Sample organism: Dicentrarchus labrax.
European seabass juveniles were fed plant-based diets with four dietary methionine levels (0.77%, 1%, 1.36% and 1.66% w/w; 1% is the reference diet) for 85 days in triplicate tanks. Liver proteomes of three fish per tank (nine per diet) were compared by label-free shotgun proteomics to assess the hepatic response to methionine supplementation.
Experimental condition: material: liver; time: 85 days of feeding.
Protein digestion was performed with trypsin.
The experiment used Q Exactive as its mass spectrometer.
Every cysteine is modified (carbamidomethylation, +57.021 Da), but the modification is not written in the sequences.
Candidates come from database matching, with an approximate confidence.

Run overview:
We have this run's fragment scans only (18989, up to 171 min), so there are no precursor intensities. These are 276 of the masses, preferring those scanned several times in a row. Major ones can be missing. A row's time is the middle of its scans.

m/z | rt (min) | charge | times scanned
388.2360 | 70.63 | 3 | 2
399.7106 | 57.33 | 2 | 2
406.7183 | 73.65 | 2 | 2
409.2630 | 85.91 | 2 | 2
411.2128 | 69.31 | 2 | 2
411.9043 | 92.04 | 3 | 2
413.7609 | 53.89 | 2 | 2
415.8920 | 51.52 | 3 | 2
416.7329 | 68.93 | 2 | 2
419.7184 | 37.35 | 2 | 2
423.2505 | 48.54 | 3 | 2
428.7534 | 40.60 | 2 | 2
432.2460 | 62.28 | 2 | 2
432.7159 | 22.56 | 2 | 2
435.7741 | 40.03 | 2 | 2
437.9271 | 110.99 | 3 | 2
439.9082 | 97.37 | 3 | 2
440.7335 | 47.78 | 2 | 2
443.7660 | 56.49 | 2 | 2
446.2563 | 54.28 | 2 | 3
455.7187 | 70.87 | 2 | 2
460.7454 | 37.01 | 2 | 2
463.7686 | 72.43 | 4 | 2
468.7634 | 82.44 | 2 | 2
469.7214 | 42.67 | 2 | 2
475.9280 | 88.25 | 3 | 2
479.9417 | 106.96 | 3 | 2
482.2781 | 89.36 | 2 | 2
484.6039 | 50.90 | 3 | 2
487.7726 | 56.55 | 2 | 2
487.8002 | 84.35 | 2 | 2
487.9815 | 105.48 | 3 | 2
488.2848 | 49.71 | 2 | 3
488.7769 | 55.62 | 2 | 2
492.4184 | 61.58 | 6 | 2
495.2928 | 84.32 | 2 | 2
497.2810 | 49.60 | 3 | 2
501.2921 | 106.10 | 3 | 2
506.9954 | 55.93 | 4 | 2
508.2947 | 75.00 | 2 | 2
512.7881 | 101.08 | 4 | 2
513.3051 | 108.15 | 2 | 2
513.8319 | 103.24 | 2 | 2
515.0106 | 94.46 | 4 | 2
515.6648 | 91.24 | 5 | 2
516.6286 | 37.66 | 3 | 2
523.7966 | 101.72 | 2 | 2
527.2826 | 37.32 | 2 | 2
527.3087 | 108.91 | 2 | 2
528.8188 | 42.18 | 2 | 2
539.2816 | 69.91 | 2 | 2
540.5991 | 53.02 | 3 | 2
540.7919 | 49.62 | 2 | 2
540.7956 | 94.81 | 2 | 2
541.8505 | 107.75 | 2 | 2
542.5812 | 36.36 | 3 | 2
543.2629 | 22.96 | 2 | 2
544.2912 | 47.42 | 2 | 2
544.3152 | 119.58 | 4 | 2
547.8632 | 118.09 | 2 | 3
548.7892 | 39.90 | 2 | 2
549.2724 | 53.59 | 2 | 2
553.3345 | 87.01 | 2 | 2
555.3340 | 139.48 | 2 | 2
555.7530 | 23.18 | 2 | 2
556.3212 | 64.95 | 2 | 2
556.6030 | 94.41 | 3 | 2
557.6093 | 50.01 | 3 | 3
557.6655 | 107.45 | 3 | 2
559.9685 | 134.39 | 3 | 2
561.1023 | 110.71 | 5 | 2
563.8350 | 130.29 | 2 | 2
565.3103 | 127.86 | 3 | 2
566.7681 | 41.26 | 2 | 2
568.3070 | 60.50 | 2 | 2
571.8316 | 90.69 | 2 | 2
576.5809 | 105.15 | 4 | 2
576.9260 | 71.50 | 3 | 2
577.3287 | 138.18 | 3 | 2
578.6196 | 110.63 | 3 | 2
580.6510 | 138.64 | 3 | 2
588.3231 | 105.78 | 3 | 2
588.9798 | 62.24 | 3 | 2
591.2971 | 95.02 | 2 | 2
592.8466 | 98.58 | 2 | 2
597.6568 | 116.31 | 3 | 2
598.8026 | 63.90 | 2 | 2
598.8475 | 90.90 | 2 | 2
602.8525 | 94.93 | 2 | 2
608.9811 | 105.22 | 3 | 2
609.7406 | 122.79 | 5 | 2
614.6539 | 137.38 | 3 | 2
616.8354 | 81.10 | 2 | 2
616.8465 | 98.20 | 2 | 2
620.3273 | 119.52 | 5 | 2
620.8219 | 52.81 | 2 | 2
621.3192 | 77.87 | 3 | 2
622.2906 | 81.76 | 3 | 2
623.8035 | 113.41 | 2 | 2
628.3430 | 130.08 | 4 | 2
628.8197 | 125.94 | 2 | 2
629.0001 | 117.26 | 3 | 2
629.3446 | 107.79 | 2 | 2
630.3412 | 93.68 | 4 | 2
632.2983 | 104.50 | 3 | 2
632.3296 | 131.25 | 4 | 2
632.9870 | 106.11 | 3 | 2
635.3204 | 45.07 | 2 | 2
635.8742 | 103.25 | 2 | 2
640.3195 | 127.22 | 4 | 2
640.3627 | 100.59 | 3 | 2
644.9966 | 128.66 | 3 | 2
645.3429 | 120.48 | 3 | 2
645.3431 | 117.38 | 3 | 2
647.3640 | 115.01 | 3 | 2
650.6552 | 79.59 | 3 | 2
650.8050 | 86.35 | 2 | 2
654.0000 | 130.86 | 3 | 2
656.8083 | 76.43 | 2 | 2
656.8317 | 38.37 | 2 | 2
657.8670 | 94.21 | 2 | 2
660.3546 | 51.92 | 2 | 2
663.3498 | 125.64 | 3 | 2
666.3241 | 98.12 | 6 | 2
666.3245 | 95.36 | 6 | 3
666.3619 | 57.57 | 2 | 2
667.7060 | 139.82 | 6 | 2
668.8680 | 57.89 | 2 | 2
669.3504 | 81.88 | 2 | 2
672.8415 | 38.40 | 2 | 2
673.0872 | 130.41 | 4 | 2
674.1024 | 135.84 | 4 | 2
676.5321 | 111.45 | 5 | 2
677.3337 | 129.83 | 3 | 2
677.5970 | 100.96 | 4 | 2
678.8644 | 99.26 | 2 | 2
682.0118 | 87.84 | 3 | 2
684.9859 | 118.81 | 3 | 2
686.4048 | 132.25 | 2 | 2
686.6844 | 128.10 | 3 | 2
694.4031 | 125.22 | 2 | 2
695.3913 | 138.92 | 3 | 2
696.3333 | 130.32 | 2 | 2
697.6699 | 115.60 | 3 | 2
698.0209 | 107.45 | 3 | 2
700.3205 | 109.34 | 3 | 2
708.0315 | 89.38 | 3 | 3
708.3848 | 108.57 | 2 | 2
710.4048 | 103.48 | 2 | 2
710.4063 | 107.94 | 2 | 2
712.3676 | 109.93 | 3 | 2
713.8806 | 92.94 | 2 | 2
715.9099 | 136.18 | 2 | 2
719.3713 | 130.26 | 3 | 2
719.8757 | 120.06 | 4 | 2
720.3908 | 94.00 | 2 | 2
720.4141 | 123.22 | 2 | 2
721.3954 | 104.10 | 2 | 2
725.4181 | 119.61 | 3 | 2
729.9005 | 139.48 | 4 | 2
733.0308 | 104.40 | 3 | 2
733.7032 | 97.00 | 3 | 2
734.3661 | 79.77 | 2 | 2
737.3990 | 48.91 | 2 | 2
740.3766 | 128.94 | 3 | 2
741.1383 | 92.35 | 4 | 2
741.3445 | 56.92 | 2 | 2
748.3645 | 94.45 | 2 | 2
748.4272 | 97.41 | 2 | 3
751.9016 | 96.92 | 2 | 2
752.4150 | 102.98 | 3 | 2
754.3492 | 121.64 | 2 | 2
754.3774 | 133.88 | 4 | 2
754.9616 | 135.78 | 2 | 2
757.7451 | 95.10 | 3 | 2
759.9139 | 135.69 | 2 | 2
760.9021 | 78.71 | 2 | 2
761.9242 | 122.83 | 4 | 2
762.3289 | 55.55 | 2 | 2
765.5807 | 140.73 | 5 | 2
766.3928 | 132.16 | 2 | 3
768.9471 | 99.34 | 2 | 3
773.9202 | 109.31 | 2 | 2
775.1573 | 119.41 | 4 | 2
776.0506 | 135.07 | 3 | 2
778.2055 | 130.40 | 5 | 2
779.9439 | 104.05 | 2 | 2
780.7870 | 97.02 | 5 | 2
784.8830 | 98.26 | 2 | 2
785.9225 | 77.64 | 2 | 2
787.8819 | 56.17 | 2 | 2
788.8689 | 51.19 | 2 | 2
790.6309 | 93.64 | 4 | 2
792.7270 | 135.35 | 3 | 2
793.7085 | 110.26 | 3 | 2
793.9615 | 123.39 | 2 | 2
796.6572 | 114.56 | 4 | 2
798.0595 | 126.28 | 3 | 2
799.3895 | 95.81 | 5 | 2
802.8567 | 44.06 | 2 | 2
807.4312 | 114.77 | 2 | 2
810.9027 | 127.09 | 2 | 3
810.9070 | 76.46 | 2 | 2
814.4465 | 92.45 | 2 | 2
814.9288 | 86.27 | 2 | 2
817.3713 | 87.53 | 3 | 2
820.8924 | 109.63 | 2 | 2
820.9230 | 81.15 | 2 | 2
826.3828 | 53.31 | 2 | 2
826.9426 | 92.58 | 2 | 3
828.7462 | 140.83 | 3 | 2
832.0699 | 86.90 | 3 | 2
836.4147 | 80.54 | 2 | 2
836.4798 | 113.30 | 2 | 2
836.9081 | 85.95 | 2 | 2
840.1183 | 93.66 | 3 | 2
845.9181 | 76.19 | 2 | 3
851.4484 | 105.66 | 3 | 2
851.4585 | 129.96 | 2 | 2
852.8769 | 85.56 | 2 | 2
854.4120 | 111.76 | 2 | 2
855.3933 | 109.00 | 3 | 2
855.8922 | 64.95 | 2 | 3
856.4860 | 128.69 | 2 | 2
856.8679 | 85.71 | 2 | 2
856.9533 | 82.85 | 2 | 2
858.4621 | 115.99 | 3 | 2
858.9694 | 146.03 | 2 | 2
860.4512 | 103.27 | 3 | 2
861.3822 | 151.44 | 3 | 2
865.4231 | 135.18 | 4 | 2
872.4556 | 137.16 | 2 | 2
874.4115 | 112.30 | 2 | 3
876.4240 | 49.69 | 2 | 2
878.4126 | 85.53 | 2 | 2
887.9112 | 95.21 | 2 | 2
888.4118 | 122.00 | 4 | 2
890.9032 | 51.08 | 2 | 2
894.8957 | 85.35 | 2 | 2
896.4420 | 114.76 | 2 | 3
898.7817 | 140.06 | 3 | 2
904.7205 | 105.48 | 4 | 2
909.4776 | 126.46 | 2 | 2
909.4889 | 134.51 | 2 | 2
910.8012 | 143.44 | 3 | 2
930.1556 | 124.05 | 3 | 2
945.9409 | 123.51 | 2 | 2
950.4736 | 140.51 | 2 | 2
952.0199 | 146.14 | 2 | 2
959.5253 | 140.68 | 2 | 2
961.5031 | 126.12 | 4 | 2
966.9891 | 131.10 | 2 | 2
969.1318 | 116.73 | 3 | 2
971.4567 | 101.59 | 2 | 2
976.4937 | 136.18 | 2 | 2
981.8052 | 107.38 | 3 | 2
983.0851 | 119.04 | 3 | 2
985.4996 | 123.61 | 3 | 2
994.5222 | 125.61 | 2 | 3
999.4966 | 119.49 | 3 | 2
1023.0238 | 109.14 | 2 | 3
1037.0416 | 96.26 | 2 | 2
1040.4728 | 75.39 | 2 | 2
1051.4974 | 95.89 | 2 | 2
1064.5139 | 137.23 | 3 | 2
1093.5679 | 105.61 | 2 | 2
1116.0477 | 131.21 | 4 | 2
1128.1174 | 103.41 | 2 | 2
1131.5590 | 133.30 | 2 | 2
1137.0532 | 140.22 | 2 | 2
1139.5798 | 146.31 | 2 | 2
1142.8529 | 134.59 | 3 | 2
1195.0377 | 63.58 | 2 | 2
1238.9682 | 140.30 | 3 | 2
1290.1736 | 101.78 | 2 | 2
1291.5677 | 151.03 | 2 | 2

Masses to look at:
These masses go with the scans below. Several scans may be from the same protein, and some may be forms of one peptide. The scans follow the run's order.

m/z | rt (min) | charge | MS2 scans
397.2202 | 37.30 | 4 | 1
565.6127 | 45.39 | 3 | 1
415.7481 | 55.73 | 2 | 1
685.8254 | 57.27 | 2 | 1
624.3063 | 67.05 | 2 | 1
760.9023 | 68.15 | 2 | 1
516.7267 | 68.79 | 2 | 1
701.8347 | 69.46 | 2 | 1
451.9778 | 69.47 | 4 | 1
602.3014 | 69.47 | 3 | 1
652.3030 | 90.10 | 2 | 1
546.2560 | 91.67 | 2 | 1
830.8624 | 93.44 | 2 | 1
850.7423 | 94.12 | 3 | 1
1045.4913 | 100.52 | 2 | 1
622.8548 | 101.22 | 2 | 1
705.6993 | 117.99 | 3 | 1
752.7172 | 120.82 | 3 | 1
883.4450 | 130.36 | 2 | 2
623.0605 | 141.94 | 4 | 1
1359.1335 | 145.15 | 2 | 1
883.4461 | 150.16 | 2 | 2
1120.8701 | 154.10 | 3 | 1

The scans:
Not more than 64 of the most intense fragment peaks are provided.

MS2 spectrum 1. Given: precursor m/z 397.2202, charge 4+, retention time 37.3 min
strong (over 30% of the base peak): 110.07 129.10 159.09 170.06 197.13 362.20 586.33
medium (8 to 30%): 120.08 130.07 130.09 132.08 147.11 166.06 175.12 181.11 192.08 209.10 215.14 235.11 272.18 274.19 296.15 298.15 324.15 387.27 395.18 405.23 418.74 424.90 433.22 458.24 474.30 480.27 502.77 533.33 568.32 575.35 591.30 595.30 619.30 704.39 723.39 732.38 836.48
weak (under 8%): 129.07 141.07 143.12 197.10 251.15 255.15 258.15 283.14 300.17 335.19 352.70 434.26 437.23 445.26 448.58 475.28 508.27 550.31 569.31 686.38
Labelled peaks:
  110.07 imm. H
  362.20 y6++
  586.33 y5
  159.09 imm. W
  129.10 y1-H2O
  209.10 int AH
  619.30 b5-H2O
  433.22 b4-H2O
  723.39 y6
  272.18 int WI-CO
  568.32 y9++
  732.38 b6-H2O
  147.11 y1
  405.23 b10+++
  395.18 int AHW
  836.48 y7
  215.14 a2
  181.11 int AH-CO
  130.09 y1-NH3
  424.90 y10+++
  296.15 int HW-CO
  324.15 int HW
  418.74 y7++
  569.31 y5-NH3
  300.17 int WI
  448.58 y11+++
  251.15 int IH
  508.27 int LAHW
  475.28 y8++
  437.23 int HWI
  258.15 y2-H2O
  550.31 int HWII
Peptide call: ELAHWIIHGRPEK
Confidence in the match: 99%
From: Sarcosine dehydrogenase, mitochondrial (sardh, A0A8C4IHZ6)

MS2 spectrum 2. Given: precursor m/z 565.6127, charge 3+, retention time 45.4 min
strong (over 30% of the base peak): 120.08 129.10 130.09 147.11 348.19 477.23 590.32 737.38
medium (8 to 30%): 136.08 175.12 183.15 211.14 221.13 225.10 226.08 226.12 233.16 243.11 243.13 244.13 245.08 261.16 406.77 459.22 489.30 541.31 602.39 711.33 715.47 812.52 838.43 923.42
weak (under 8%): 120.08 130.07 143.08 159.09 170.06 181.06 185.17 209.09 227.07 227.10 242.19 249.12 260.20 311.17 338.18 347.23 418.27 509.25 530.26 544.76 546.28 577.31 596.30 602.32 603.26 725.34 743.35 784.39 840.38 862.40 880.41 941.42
Labelled peaks:
  120.08 imm. F
  129.10 y1-H2O
  590.32 y5
  477.23 y4
  147.11 y1
  348.19 y3
  130.09 y1-NH3
  737.38 y6
  459.22 y4-H2O
  711.33 b6-NH3
  261.16 y2
  221.13 int TF-CO
  225.10 b2-H2O
  838.43 y7
  243.13 int IE
  226.08 b2-NH3
  244.13 y2-NH3
  245.08 int ED
  243.11 b2
  840.38 b7-NH3
  249.12 int TF
  941.42 b8-NH3
  338.18 b3-H2O
  596.30 b5-NH3
  227.07 int ED-H2O
  242.19 int LK
Peptide call: QNLKEDETFIESNK
Confidence in the match: 99%
From: Hephaestin (cp, A0A8C4EHH6)

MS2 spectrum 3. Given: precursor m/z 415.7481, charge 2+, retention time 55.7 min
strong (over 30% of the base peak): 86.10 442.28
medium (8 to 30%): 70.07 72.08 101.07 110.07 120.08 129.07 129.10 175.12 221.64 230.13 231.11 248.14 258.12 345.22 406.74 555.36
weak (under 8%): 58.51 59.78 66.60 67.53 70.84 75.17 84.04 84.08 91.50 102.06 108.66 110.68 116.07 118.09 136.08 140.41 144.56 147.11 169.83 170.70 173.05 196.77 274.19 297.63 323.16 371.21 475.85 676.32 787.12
Labelled peaks:
  86.10 imm. L/I
  442.28 y4
  221.64 y4++
  258.12 b2-H2O
  72.08 imm. V
  70.07 imm. P
  555.36 y5
  175.12 y1
  120.08 imm. F
  248.14 a2
  101.07 a1
  406.74 precursor-H2O++
  345.22 y3
  274.19 y2
  84.04 imm. Q-NH3
Peptide call: QFLPAVR
Confidence in the match: 85%
Competing matches: QFIPAVR, probability 10%
Leucine and isoleucine cannot be told apart here.
From: Glyceronephosphate O-acyltransferase 2 (gnpat2, A0A8P4GG48)

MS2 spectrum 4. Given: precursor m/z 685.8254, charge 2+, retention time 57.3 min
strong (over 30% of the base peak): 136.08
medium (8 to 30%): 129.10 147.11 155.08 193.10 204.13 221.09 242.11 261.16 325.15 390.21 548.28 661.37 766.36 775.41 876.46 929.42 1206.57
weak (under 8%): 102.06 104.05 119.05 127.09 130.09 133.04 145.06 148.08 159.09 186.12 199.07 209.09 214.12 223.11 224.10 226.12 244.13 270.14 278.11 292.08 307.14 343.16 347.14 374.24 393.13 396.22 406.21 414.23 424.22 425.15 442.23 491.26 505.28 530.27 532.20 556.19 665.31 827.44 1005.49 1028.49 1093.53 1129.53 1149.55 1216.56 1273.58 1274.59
Labelled peaks:
  136.08 imm. Y
  929.42 y7
  155.08 b2
  129.10 y1-H2O
  325.15 b4-H2O
  242.11 b3
  261.16 y2
  766.36 y6
  147.11 y1
  424.22 b5-H2O
  127.09 a2
  343.16 b4
  665.31 y5
  414.23 a5
  1028.49 y8
  374.24 y3
  244.13 y2-NH3
  130.09 y1-NH3
  1274.59 y11 M+1
  224.10 b3-H2O
  1273.58 y11
  1129.53 y9
  556.19 int YTCM
  104.05 imm. M
  133.04 imm. C(cam)
  425.15 int YTC
  1216.56 y10
  393.13 int TCM
  442.23 b5
  292.08 int CM
  214.12 a3
  505.28 y4
  145.06 int GS
Peptide call: PGSTVYTCMLNK
Confidence in the match: 99%
From: Sarcosine dehydrogenase, mitochondrial (sardh, A0A8C4IHZ6)

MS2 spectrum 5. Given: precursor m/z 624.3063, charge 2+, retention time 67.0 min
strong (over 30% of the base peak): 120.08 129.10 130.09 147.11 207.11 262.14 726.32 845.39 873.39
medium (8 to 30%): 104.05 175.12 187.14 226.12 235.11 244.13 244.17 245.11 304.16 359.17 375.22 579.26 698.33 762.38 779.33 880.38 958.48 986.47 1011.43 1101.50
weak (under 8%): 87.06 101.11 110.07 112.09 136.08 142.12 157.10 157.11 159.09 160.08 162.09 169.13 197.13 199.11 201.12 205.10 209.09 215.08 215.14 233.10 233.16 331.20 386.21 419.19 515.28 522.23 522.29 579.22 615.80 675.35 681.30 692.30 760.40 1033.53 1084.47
Labelled peaks:
  120.08 imm. F
  262.14 y2
  873.39 b7
  726.32 b6
  147.11 y1
  129.10 y1-H2O
  130.09 y1-NH3
  845.39 a7
  359.17 b3
  958.48 a8
  1101.50 b9
  579.26 b5
  986.47 b8
  698.33 a6
  375.22 y3
  244.13 y2-H2O
  245.11 y2-NH3
  615.80 precursor-NH3++
  522.29 y4
  112.09 imm. R-NH3
  101.11 imm. K
  1084.47 b9-NH3
  522.23 b4
  136.08 imm. Y
Peptide call: RSDYGFFIDK
Confidence in the match: 99%
From: Sarcosine dehydrogenase, mitochondrial (sardh, A0A8C4IHZ6)

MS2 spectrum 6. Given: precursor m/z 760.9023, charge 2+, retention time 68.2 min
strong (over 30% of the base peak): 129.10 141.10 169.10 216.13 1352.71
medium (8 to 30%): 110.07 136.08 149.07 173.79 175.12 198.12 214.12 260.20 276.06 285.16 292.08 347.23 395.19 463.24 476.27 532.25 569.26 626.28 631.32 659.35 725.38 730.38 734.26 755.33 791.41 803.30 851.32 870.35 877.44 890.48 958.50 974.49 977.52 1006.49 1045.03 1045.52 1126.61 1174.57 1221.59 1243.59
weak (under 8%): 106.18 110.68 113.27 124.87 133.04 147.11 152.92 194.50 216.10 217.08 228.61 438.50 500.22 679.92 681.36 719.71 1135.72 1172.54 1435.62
Labelled peaks:
  141.10 a2
  1352.71 y12
  216.13 int SK
  169.10 b2
  725.38 y13++
  347.23 y3
  260.20 y2
  110.07 imm. H
  1174.57 b11
  631.32 b6
  198.12 int SK-H2O
  1126.61 y10
  730.38 b7
  1045.52 b10
  791.41 y7
  659.35 int PPEHVV
  1243.59 b12-H2O
  476.27 y4
  890.48 y8
  395.19 b4
  532.25 b5
  217.08 int SE
Peptide call: APPEHVVSEVESKI
Confidence in the match: 99%
From: Sulfurtransferase (LOC127356753, A0A8C4DUS8)

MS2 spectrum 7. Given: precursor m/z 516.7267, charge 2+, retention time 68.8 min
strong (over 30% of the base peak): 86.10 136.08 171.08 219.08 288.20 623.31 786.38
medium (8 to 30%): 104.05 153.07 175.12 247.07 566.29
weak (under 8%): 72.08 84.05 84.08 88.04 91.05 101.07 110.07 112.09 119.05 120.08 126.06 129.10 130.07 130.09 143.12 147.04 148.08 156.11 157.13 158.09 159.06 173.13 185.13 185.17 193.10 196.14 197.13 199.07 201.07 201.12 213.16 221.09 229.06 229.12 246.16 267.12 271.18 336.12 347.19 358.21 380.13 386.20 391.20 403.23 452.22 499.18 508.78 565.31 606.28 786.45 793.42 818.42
Labelled peaks:
  136.08 imm. Y
  288.20 y2
  219.08 a2
  623.31 y5
  86.10 imm. L/I
  786.38 y6
  247.07 b2
  175.12 y1
  104.05 imm. M
  566.29 y4
  88.04 a1
  336.12 int GYD
  403.23 y3
  229.06 b2-H2O
  271.18 y2-NH3
  193.10 int YG-CO
  221.09 int YG
  201.12 int DI-CO
  499.18 int YGYD
  229.12 int DI
  158.09 y1-NH3
  112.09 imm. R-NH3
  386.20 y3-NH3
  606.28 y5-NH3
Peptide call: DMYGYDIR
Confidence in the match: 99%
From: Sarcosine dehydrogenase, mitochondrial (sardh, A0A8C4IHZ6)

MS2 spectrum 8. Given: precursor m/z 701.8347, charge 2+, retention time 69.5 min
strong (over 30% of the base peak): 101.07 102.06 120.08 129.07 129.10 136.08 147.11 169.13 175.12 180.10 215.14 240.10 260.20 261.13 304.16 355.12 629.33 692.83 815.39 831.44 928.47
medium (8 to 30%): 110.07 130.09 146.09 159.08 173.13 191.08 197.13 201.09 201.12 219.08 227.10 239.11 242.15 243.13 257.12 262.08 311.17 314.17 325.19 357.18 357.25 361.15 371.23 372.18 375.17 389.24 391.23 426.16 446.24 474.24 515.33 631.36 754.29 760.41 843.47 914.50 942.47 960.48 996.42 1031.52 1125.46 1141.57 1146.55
Labelled peaks:
  355.12 b3-NH3
  129.10 y1-H2O
  240.10 b2-NH3
  831.44 y7
  147.11 y1
  692.83 precursor-H2O++
  260.20 y2
  101.07 a1
  102.06 imm. E
  130.09 y1-NH3
  426.16 b4-NH3
  1146.55 y10
  960.48 y8
  760.41 y6
  371.23 y3-H2O
  372.18 int ELE
  631.36 y5
  1031.52 y9
  996.42 b9-H2O
  389.24 y3
  754.29 b7-H2O
  1125.46 b10-H2O
  257.12 b2
  314.17 int AEL
  239.11 b2-H2O
  942.47 y8-H2O
Peptide call: QQDAEAELEELK
Confidence in the match: 90%
From: Caldesmon 1b (cald1b, A0A8P4GRJ7)

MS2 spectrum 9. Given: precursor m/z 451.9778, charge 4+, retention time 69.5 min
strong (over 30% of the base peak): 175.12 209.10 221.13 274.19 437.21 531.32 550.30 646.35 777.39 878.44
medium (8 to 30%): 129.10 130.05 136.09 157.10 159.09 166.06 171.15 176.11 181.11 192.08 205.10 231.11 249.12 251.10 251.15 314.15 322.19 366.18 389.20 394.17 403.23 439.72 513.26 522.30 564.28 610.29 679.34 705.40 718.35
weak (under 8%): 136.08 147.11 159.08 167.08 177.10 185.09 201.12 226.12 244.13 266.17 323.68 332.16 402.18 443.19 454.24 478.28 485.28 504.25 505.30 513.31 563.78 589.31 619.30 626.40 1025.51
Labelled peaks:
  437.21 b4
  209.10 b2
  221.13 int TF-CO
  274.19 y2
  646.35 y5
  878.44 y7
  531.32 y4
  175.12 y1
  777.39 y6
  550.30 b5
  322.19 b3
  439.72 y7++
  249.12 int TF
  403.23 y3
  513.26 y8++
  522.30 a5
  181.11 a2
  366.18 int HLD
  679.34 b6
  389.20 y6++
  231.11 int TF-H2O
  251.15 int HL
  564.28 y9++ M+1
  513.31 y4-H2O
  563.78 y9++
  504.25 y8-H2O++
  266.17 y4++
  244.13 int DK
  619.30 y10-H2O++
  1025.51 y8
  323.68 y5++
Peptide call: AHLDIETFTMDKEVR
Confidence in the match: 99%
From: Argininosuccinate synthase (ASS, A0A162BRL2)

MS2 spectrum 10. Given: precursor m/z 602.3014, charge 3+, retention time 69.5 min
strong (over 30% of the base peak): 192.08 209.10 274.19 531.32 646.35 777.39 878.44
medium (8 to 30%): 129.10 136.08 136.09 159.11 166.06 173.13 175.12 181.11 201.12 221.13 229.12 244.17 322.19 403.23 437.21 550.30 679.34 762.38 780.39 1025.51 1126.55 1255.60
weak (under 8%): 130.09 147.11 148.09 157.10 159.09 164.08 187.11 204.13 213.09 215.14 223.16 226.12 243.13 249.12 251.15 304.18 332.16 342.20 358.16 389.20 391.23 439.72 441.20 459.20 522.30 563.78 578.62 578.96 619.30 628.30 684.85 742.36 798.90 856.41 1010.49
The same neutral mass as scan 9, at another charge and at about the same time. Recurring here: scan 9's y4, y5, y6, y6++, y7, y7++, y8 and y9++.
Labelled peaks:
  209.10 b2
  878.44 y7
  274.19 y2
  531.32 y4
  777.39 y6
  646.35 y5
  181.11 a2
  201.12 int LD-CO
  1025.51 y8
  175.12 y1
  1126.55 y9
  322.19 b3
  437.21 b4
  229.12 int LD
  679.34 b6
  550.30 b5
  1255.60 y10
  762.38 b7-H2O
  780.39 b7
  403.23 y3
  221.13 int TF-CO
  439.72 y7++
  251.15 int HL
  798.90 y13++
  243.13 int IE
  223.16 int HL-CO
  742.36 y12++
  628.30 y10++
  342.20 int LDI
  563.78 y9++
  522.30 a5
  249.12 int TF
  304.18 b3-H2O
  358.16 int DIE
  215.14 int IE-CO
  684.85 y11++
  1010.49 b9-H2O
  578.96 y14+++ M+1
  389.20 y6++
  459.20 int DIET
  578.62 y14+++
  619.30 y10-H2O++
Peptide call: AHLDIETFTMDKEVR
Confidence in the match: 99%
From: Argininosuccinate synthase (ASS, A0A162BRL2)

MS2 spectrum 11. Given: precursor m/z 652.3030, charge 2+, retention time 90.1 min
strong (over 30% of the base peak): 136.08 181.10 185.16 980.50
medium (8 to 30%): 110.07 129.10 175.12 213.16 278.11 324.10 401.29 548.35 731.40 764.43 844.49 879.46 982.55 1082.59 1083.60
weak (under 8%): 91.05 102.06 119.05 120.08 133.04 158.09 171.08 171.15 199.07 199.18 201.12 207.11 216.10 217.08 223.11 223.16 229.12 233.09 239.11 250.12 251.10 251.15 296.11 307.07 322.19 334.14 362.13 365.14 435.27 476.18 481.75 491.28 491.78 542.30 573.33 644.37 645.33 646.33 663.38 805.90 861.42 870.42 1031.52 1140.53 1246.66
Labelled peaks:
  136.08 imm. Y
  980.50 y8
  175.12 y1
  548.35 y4
  764.43 y6
  879.46 y7
  324.10 b2
  663.38 y5
  435.27 y3
  322.19 y2
  120.08 imm. F
  296.11 a2
  1140.53 y9
  133.04 imm. C(cam)
  158.09 y1-NH3
  481.75 y8-H2O++
Peptide call: YCTDTDLLFR
Confidence in the match: 99%
From: Xaa-Pro dipeptidase (A0A8P4GGI4)
Likely interfering peptide: IVESYNYTHLSAGDLLR [z=3] - b2 213.16, y3 401.29, y5 573.33, y6 644.37, y7 731.40, y8 844.49, y10 1082.59

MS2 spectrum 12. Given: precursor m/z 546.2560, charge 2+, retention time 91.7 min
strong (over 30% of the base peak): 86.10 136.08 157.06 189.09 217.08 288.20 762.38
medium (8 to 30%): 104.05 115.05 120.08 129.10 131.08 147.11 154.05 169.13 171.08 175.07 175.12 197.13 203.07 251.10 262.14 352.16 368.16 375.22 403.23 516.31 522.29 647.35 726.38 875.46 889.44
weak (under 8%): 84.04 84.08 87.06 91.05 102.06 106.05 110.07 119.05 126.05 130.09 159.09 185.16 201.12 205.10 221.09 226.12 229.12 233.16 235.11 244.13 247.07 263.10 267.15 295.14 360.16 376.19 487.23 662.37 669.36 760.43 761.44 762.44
Relative to scan 5, the neutral mass is about 156.10 Da lighter. Shared peaks include scan 5's y1, y2, y3 and y4. Shifted by that mass: that scan's b3 to 203.07 (b2 here).
Labelled peaks:
  136.08 imm. Y
  86.10 imm. L/I
  120.08 imm. F
  726.38 y6
  262.14 y2
  175.07 a2
  203.07 b2
  352.16 int GFF
  522.29 y4
  375.22 y3
  147.11 y1
  129.10 y1-H2O
  368.16 int YGF
  889.44 y7
  130.09 y1-NH3
  669.36 y5
  84.08 imm. K-NH3
  229.12 int ID
  221.09 int YG
  376.19 int FID
  201.12 int ID-CO
  295.14 int FF
  267.15 int FF-CO
  205.10 int GF
  244.13 y2-H2O
Peptide call: SDYGFFIDK
Confidence in the match: 99%
From: Sarcosine dehydrogenase, mitochondrial (sardh, A0A8C4IHZ6)
Likely interfering peptide: SEIDMLDIR [z=2] - y1 175.12, b2 217.08, y2 288.20, y3 403.23, y4 516.31, y5 647.35, y6 762.38, y7 875.46

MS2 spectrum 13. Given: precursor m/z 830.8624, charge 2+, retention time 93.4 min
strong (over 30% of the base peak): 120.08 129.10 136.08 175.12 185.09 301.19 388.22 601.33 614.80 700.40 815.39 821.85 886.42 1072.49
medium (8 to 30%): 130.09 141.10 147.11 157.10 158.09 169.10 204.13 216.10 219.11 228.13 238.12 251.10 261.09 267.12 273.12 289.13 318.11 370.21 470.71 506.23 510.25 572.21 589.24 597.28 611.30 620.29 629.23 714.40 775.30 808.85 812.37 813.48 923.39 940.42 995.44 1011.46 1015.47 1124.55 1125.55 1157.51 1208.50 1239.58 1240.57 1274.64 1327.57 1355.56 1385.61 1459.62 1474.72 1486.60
Labelled peaks:
  136.08 imm. Y
  175.12 y1
  120.08 imm. F
  1072.49 y10
  614.80 y11++
  886.42 y8
  815.39 y7
  821.85 precursor-H2O++
  589.24 b5
  1208.50 b12
  158.09 y1-NH3
  775.30 b7
  1355.56 b13
  289.13 y2-NH3
  261.09 b2
  318.11 b3
  1015.47 y9
  611.30 y5
  1327.57 a13
  572.21 b5-NH3
  1486.60 b14
  510.25 y4
  629.23 b6-NH3
Peptide call: YN(-17.03)GDRGEAGFTGFMR
Confidence in the match: 70%
From: Protein disulfide-isomerase A5 (pdia5, A0A8C4E663), if the peptide is right

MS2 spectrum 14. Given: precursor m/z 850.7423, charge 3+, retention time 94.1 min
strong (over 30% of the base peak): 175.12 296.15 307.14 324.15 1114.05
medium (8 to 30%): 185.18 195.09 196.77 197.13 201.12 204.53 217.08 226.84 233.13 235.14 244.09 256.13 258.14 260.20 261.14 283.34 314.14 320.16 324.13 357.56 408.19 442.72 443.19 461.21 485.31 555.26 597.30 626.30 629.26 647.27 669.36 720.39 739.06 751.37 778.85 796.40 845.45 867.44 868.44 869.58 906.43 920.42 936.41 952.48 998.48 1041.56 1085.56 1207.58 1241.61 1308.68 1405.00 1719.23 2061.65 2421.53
Labelled peaks:
  324.15 b2
  296.15 a2
  1114.05 y20++
  307.14 y2
  408.19 y3
  626.30 y5
  647.27 b5
  906.43 b16++
  443.19 b3-H2O
  998.48 b18++
  952.48 y17++
  867.44 y8
  555.26 y4
  324.13 int HAD
  796.40 y7
  314.14 int DTP
  629.26 b5-H2O
  217.08 int DT
  320.16 int AFT
Peptide call: HWHADLRPDDTPLEAGLAFTCK
Confidence in the match: 90%
From: Sarcosine dehydrogenase, mitochondrial (sardh, A0A8C4IHZ6)

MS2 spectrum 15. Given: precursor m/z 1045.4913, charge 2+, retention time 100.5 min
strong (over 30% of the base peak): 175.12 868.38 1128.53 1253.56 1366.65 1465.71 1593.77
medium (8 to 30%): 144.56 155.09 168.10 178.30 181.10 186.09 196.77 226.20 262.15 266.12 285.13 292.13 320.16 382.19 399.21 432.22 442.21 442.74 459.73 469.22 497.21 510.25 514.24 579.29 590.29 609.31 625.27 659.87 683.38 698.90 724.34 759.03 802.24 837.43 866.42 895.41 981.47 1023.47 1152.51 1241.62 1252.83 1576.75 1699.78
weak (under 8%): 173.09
Labelled peaks:
  1366.65 y11
  1465.71 y12
  1593.77 y13
  1253.56 y10
  175.12 y1
  497.21 b4
  625.27 b5
  1152.51 y9
  1023.47 y8
  724.34 b6
  510.25 int PFHQ
  895.41 y7
  266.12 int HQ
  579.29 y4
  1576.75 y13-NH3
  469.22 a4
  837.43 b7
  382.19 int PFH
  609.31 int PFHQV
  432.22 y3
  285.13 int FH
  186.09 int QG
Peptide call: DPFHQVLTEQGCVFQER
Confidence in the match: 99%
From: Sarcosine dehydrogenase, mitochondrial (sardh, A0A8C4IHZ6)

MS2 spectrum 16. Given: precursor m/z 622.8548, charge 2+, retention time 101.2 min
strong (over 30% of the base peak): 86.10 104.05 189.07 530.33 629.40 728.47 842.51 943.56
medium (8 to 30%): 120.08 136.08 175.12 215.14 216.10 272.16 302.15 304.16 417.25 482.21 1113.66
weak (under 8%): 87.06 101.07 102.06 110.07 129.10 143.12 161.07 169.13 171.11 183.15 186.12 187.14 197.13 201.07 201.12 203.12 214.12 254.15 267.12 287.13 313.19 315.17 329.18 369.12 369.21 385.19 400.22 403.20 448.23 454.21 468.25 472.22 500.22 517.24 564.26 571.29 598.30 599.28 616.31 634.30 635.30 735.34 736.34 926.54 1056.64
Labelled peaks:
  629.40 y5
  86.10 imm. L/I
  842.51 y7
  943.56 y8
  189.07 b2
  530.33 y4
  728.47 y6
  104.05 imm. M
  175.12 y1
  302.15 b3
  417.25 y3
  1113.66 y10
  216.10 int TN
  304.16 y2
  215.14 int LT
  272.16 int GLT
  500.22 b5-NH3
  385.19 b4-H2O
  197.13 int LT-H2O
  161.07 a2
  254.15 int GLT-H2O
  102.06 imm. E
  315.17 int TNV
  143.12 int GL-CO
  403.20 b4
  171.11 int GL
  87.06 imm. N
  599.28 b6-NH3
  616.31 b6
  187.14 int LT-CO
  313.19 int NVV
  287.13 y2-NH3
  214.12 int NV
  400.22 y3-NH3
  186.12 int NV-CO
  1056.64 y9
  926.54 y8-NH3
  598.30 b6-H2O
  329.18 int LTN
  517.24 b5
Peptide call: MGLTNVVLLER
Confidence in the match: 99%
From: Sarcosine dehydrogenase, mitochondrial (sardh, A0A8C4IHZ6)

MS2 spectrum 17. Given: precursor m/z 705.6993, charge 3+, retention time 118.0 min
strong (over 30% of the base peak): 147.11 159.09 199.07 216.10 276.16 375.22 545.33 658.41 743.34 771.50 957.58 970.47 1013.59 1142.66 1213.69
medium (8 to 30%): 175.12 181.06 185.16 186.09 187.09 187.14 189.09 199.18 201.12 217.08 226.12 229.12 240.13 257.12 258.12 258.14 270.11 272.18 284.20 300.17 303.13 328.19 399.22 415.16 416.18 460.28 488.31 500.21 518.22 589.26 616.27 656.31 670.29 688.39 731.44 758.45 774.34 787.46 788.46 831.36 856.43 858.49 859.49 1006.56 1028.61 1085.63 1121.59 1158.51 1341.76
Labelled peaks:
  658.41 y6
  159.09 imm. W
  771.50 y7
  545.33 y5
  216.10 b2
  957.58 y8
  375.22 y3
  1142.66 y11
  276.16 y2
  199.07 b2-NH3
  147.11 y1
  1213.69 y12
  258.14 y2-H2O
  186.09 int GQ
  1085.63 y10
  272.18 int WI-CO
  284.20 int IIG
  831.36 b10
  257.12 int AGQ
  303.13 b3
  229.12 int VE
  399.22 int GIVE
  488.31 y4
  201.12 int VE-CO
  518.22 b6
  1158.51 b15
  589.26 b7
  258.12 int AW
  300.17 int WI
  1028.61 y9
  500.21 b6-H2O
  774.34 b9
  1341.76 y14
Peptide call: SQSSGAAGQGAAGGAWIIGIVEK
Confidence in the match: 99%
From: selenide, water dikinase (A0A8C4E5E9)

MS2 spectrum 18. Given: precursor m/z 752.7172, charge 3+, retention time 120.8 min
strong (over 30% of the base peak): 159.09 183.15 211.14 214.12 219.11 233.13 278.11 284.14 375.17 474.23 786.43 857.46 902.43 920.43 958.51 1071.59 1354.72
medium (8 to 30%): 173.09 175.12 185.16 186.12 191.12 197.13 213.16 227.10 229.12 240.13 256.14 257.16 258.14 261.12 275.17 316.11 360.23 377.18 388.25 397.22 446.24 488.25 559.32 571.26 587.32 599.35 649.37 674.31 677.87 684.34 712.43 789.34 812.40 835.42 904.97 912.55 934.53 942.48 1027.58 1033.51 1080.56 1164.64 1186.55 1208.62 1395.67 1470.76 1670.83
Labelled peaks:
  958.51 y8
  375.17 int PYN
  159.09 imm. W
  1071.59 y9
  902.43 b8
  183.15 a2
  786.43 y6
  1354.72 y11
  211.14 b2
  474.23 int PYNV
  857.46 y7
  258.14 y2-NH3
  649.37 y5
  677.87 y11++
  488.25 b4
  257.16 y2-H2O
  587.32 b5
  316.11 int AED
  835.42 y14++
  388.25 y3
  397.22 int PWL
  275.17 y2
  674.31 int PYNVAE
  377.18 int YNV
Peptide call: LPYNVAEDPWLTAHNFLQK
Confidence in the match: 99%
From: Phospholipase A-2-activating protein (A0A8C4HY94)
Likely interfering peptide: AFIVQNASFLHDTVLPVVER [z=3] - y1 175.12, b2 219.11, b5 559.32, y5 599.35, y6 712.43, y8 912.55, y9 1027.58, y10 1164.64

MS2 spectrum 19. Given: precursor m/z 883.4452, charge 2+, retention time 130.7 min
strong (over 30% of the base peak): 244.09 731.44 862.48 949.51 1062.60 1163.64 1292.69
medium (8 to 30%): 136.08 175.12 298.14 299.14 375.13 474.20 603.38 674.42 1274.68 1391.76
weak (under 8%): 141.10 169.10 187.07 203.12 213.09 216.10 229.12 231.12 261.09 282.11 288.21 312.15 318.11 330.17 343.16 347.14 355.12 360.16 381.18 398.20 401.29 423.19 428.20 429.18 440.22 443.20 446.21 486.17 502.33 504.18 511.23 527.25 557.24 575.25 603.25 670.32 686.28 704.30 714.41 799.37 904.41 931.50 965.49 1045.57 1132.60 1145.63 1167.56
Labelled peaks:
  949.51 y8
  1062.60 y9
  175.12 y1
  136.08 imm. Y
  288.21 y2
  799.37 b8-H2O
  686.28 b7-H2O
  1045.57 y9-NH3
  931.50 y8-H2O
  575.25 b6
  704.30 b7
  557.24 b6-H2O
  360.16 int DPF
Peptide call: GDPFTGEIPSQVSYLR
Confidence in the match: 35%
Competing matches: GDPFGTEIPSQVSYLR, probability 30%
These differ by one swap of neighbours.
From: Phospholipase A-2-activating protein (A0A8C4HY94), if the peptide is right

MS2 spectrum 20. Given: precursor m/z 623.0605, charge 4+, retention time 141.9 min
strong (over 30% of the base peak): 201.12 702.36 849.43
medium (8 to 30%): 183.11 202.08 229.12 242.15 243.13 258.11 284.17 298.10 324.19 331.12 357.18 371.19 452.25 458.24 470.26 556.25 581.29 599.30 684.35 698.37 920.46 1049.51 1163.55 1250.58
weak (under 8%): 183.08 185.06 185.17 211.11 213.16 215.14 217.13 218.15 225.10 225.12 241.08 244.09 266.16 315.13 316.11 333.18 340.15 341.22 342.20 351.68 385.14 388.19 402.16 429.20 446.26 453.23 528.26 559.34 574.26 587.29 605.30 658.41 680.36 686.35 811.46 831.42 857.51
Labelled peaks:
  702.36 y6
  201.12 a2
  849.43 y7
  920.46 y8
  581.29 b5-H2O
  599.30 b5
  229.12 b2
  242.15 int LQ
  258.11 int QE
  243.13 int LE
  458.24 y4
  698.37 b6
  371.19 int LQE
  1250.58 y11
  324.19 b3-H2O
  470.26 b4
  202.08 int SN
  1049.51 y9
  684.35 y6-H2O
  284.17 y2
  452.25 b4-H2O
  357.18 int QEV
  1163.55 y10
  556.25 int PFSSH
  331.12 int SNE
  298.10 int EAD-H2O
  605.30 y5
  244.09 int NE
  342.20 b3
  315.13 int NEA
  351.68 y6++
  316.11 int EAD
  680.36 b6-H2O
  266.16 y2-H2O
  215.14 int LE-CO
  341.22 int VLQ
  402.16 int SNEA
  211.11 b2-H2O
  429.20 int LEAD
  453.23 b4-NH3
  225.10 int SH
  831.42 y7-H2O
  811.46 b7
  213.16 int VL
  225.12 int LE-H2O
  185.17 int VL-CO
Peptide call: EVLQEVLEADLSNEAFPFSSHK
Confidence in the match: 99%
From: Sarcosine dehydrogenase, mitochondrial (sardh, A0A8C4IHZ6)

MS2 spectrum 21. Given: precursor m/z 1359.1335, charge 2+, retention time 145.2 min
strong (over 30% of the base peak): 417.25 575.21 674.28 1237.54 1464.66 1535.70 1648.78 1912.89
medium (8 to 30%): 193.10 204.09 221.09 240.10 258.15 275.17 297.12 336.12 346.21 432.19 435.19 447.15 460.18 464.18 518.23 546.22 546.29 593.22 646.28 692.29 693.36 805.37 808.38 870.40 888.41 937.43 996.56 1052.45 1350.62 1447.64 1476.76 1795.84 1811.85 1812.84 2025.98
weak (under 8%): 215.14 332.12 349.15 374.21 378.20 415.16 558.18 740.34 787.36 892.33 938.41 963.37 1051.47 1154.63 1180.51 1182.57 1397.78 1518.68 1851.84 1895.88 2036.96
Labelled peaks:
  1237.54 y11
  575.21 b5-H2O
  1535.70 y14
  1464.66 y13
  1648.78 y15
  674.28 b6-H2O
  417.25 y4
  1912.89 y17
  693.36 y6
  336.12 int GYD
  937.43 y8
  297.12 b3-H2O
  1350.62 y12
  346.21 y3
  1052.45 y9
  546.29 y5
  1811.85 y16
  258.15 y2-NH3
  460.18 b4-H2O
  240.10 b2-H2O
  692.29 b6
  2025.98 y18
  435.19 int GYDV
  808.38 y7
  888.41 b8-H2O
  464.18 int QGYD
  805.37 b7
  193.10 int GY-CO
  275.17 y2
  221.09 int GY
  593.22 b5
  1447.64 y13-NH3
  1051.47 b9-H2O
  378.20 int ITY
  1895.88 y17-NH3
  1180.51 y10
  349.15 int QGY
  787.36 b7-H2O
  1182.57 b10
  215.14 int IT
  1518.68 y14-NH3
Peptide call: EQGYDVITYLANIGQDEDFEAAQK
Confidence in the match: 99%
From: Argininosuccinate synthase (ASS, A0A162BRL2)

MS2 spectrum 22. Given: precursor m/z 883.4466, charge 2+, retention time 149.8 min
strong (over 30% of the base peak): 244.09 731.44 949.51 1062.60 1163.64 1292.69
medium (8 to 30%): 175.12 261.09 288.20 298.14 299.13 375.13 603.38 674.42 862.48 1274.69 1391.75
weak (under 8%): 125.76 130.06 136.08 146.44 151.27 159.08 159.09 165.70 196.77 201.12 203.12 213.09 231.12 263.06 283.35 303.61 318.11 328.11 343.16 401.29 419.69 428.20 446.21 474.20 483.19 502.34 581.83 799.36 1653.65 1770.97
Labelled peaks: none made
Peptide call: none found

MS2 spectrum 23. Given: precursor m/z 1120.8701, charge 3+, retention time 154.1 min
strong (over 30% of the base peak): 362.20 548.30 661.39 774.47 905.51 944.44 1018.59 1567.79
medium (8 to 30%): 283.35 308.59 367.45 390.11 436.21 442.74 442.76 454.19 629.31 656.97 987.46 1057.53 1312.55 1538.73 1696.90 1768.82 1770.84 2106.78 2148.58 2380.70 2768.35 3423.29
Labelled peaks:
  548.30 y5
  362.20 y3
  661.39 y6
  1018.59 y9
  774.47 y7
  905.51 y8
  944.44 b9
  1538.73 y13
  1768.82 y15
  390.11 int CDN
  629.31 b6
  1057.53 b10
Peptide call: IACANVLSDLYAMGITECDNMLMLLSVSQK
Confidence in the match: 90%
From: selenide, water dikinase (A0A8C4E5E9)

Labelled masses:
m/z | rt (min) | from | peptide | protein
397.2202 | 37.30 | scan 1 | ELAHWIIHGRPEK | sardh
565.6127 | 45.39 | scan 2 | QNLKEDETFIESNK | Hephaestin (A0A8C4EHH6)
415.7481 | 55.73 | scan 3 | QFLPAVR | gnpat2
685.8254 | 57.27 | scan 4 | PGSTVYTCMLNK | sardh
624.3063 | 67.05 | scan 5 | RSDYGFFIDK | sardh
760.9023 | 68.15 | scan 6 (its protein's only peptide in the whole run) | APPEHVVSEVESKI | Sulfurtransferase (A0A8C4DUS8) (rests on one peptide)
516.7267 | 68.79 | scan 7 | DMYGYDIR | sardh
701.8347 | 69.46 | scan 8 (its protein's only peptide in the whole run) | QQDAEAELEELK | cald1b (rests on one peptide)
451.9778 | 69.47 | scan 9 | AHLDIETFTMDKEVR | ASS
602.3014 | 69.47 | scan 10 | AHLDIETFTMDKEVR | ASS
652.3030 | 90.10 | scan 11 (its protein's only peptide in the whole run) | YCTDTDLLFR | Xaa-Pro dipeptidase (A0A8P4GGI4) (rests on one peptide)
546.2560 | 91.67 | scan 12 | SDYGFFIDK | sardh
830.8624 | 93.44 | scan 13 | YN(-17.03)GDRGEAGFTGFMR (uncertain) | pdia5, if the peptide is right
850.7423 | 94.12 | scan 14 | HWHADLRPDDTPLEAGLAFTCK | sardh
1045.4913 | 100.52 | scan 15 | DPFHQVLTEQGCVFQER | sardh
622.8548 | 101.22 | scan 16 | MGLTNVVLLER | sardh
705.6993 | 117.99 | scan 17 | SQSSGAAGQGAAGGAWIIGIVEK | selenide, water dikinase (A0A8C4E5E9)
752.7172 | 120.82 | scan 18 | LPYNVAEDPWLTAHNFLQK | Phospholipase A-2-activating protein (A0A8C4HY94)
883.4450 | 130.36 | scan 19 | GDPFTGEIPSQVSYLR (only a guess) | Phospholipase A-2-activating protein (A0A8C4HY94), if the peptide is right
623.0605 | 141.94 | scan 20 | EVLQEVLEADLSNEAFPFSSHK | sardh
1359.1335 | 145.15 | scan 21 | EQGYDVITYLANIGQDEDFEAAQK | ASS
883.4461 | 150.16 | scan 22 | unknown | -
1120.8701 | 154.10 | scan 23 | IACANVLSDLYAMGITECDNMLMLLSVSQK | selenide, water dikinase (A0A8C4E5E9)

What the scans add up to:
- Scans 1, 4, 5, 7, 12, 14, 15, 16 and 20: 9 peptides of Sarcosine dehydrogenase, mitochondrial (sardh, A0A8C4IHZ6). These scans cover residues 85-95, 420-440, 483-499, 599-610, 689-710, 776-797 and 851-860 of its 916 residues.
- Scans 9, 10 and 21: 2 peptides of Argininosuccinate synthase (ASS, A0A162BRL2). These scans cover residues 26-49 and 293-307 of its 413 residues.
- Scans 17 and 23: 2 peptides of selenide, water dikinase (A0A8C4E5E9). These scans cover residues 119-148 and 359-381 of its 421 residues.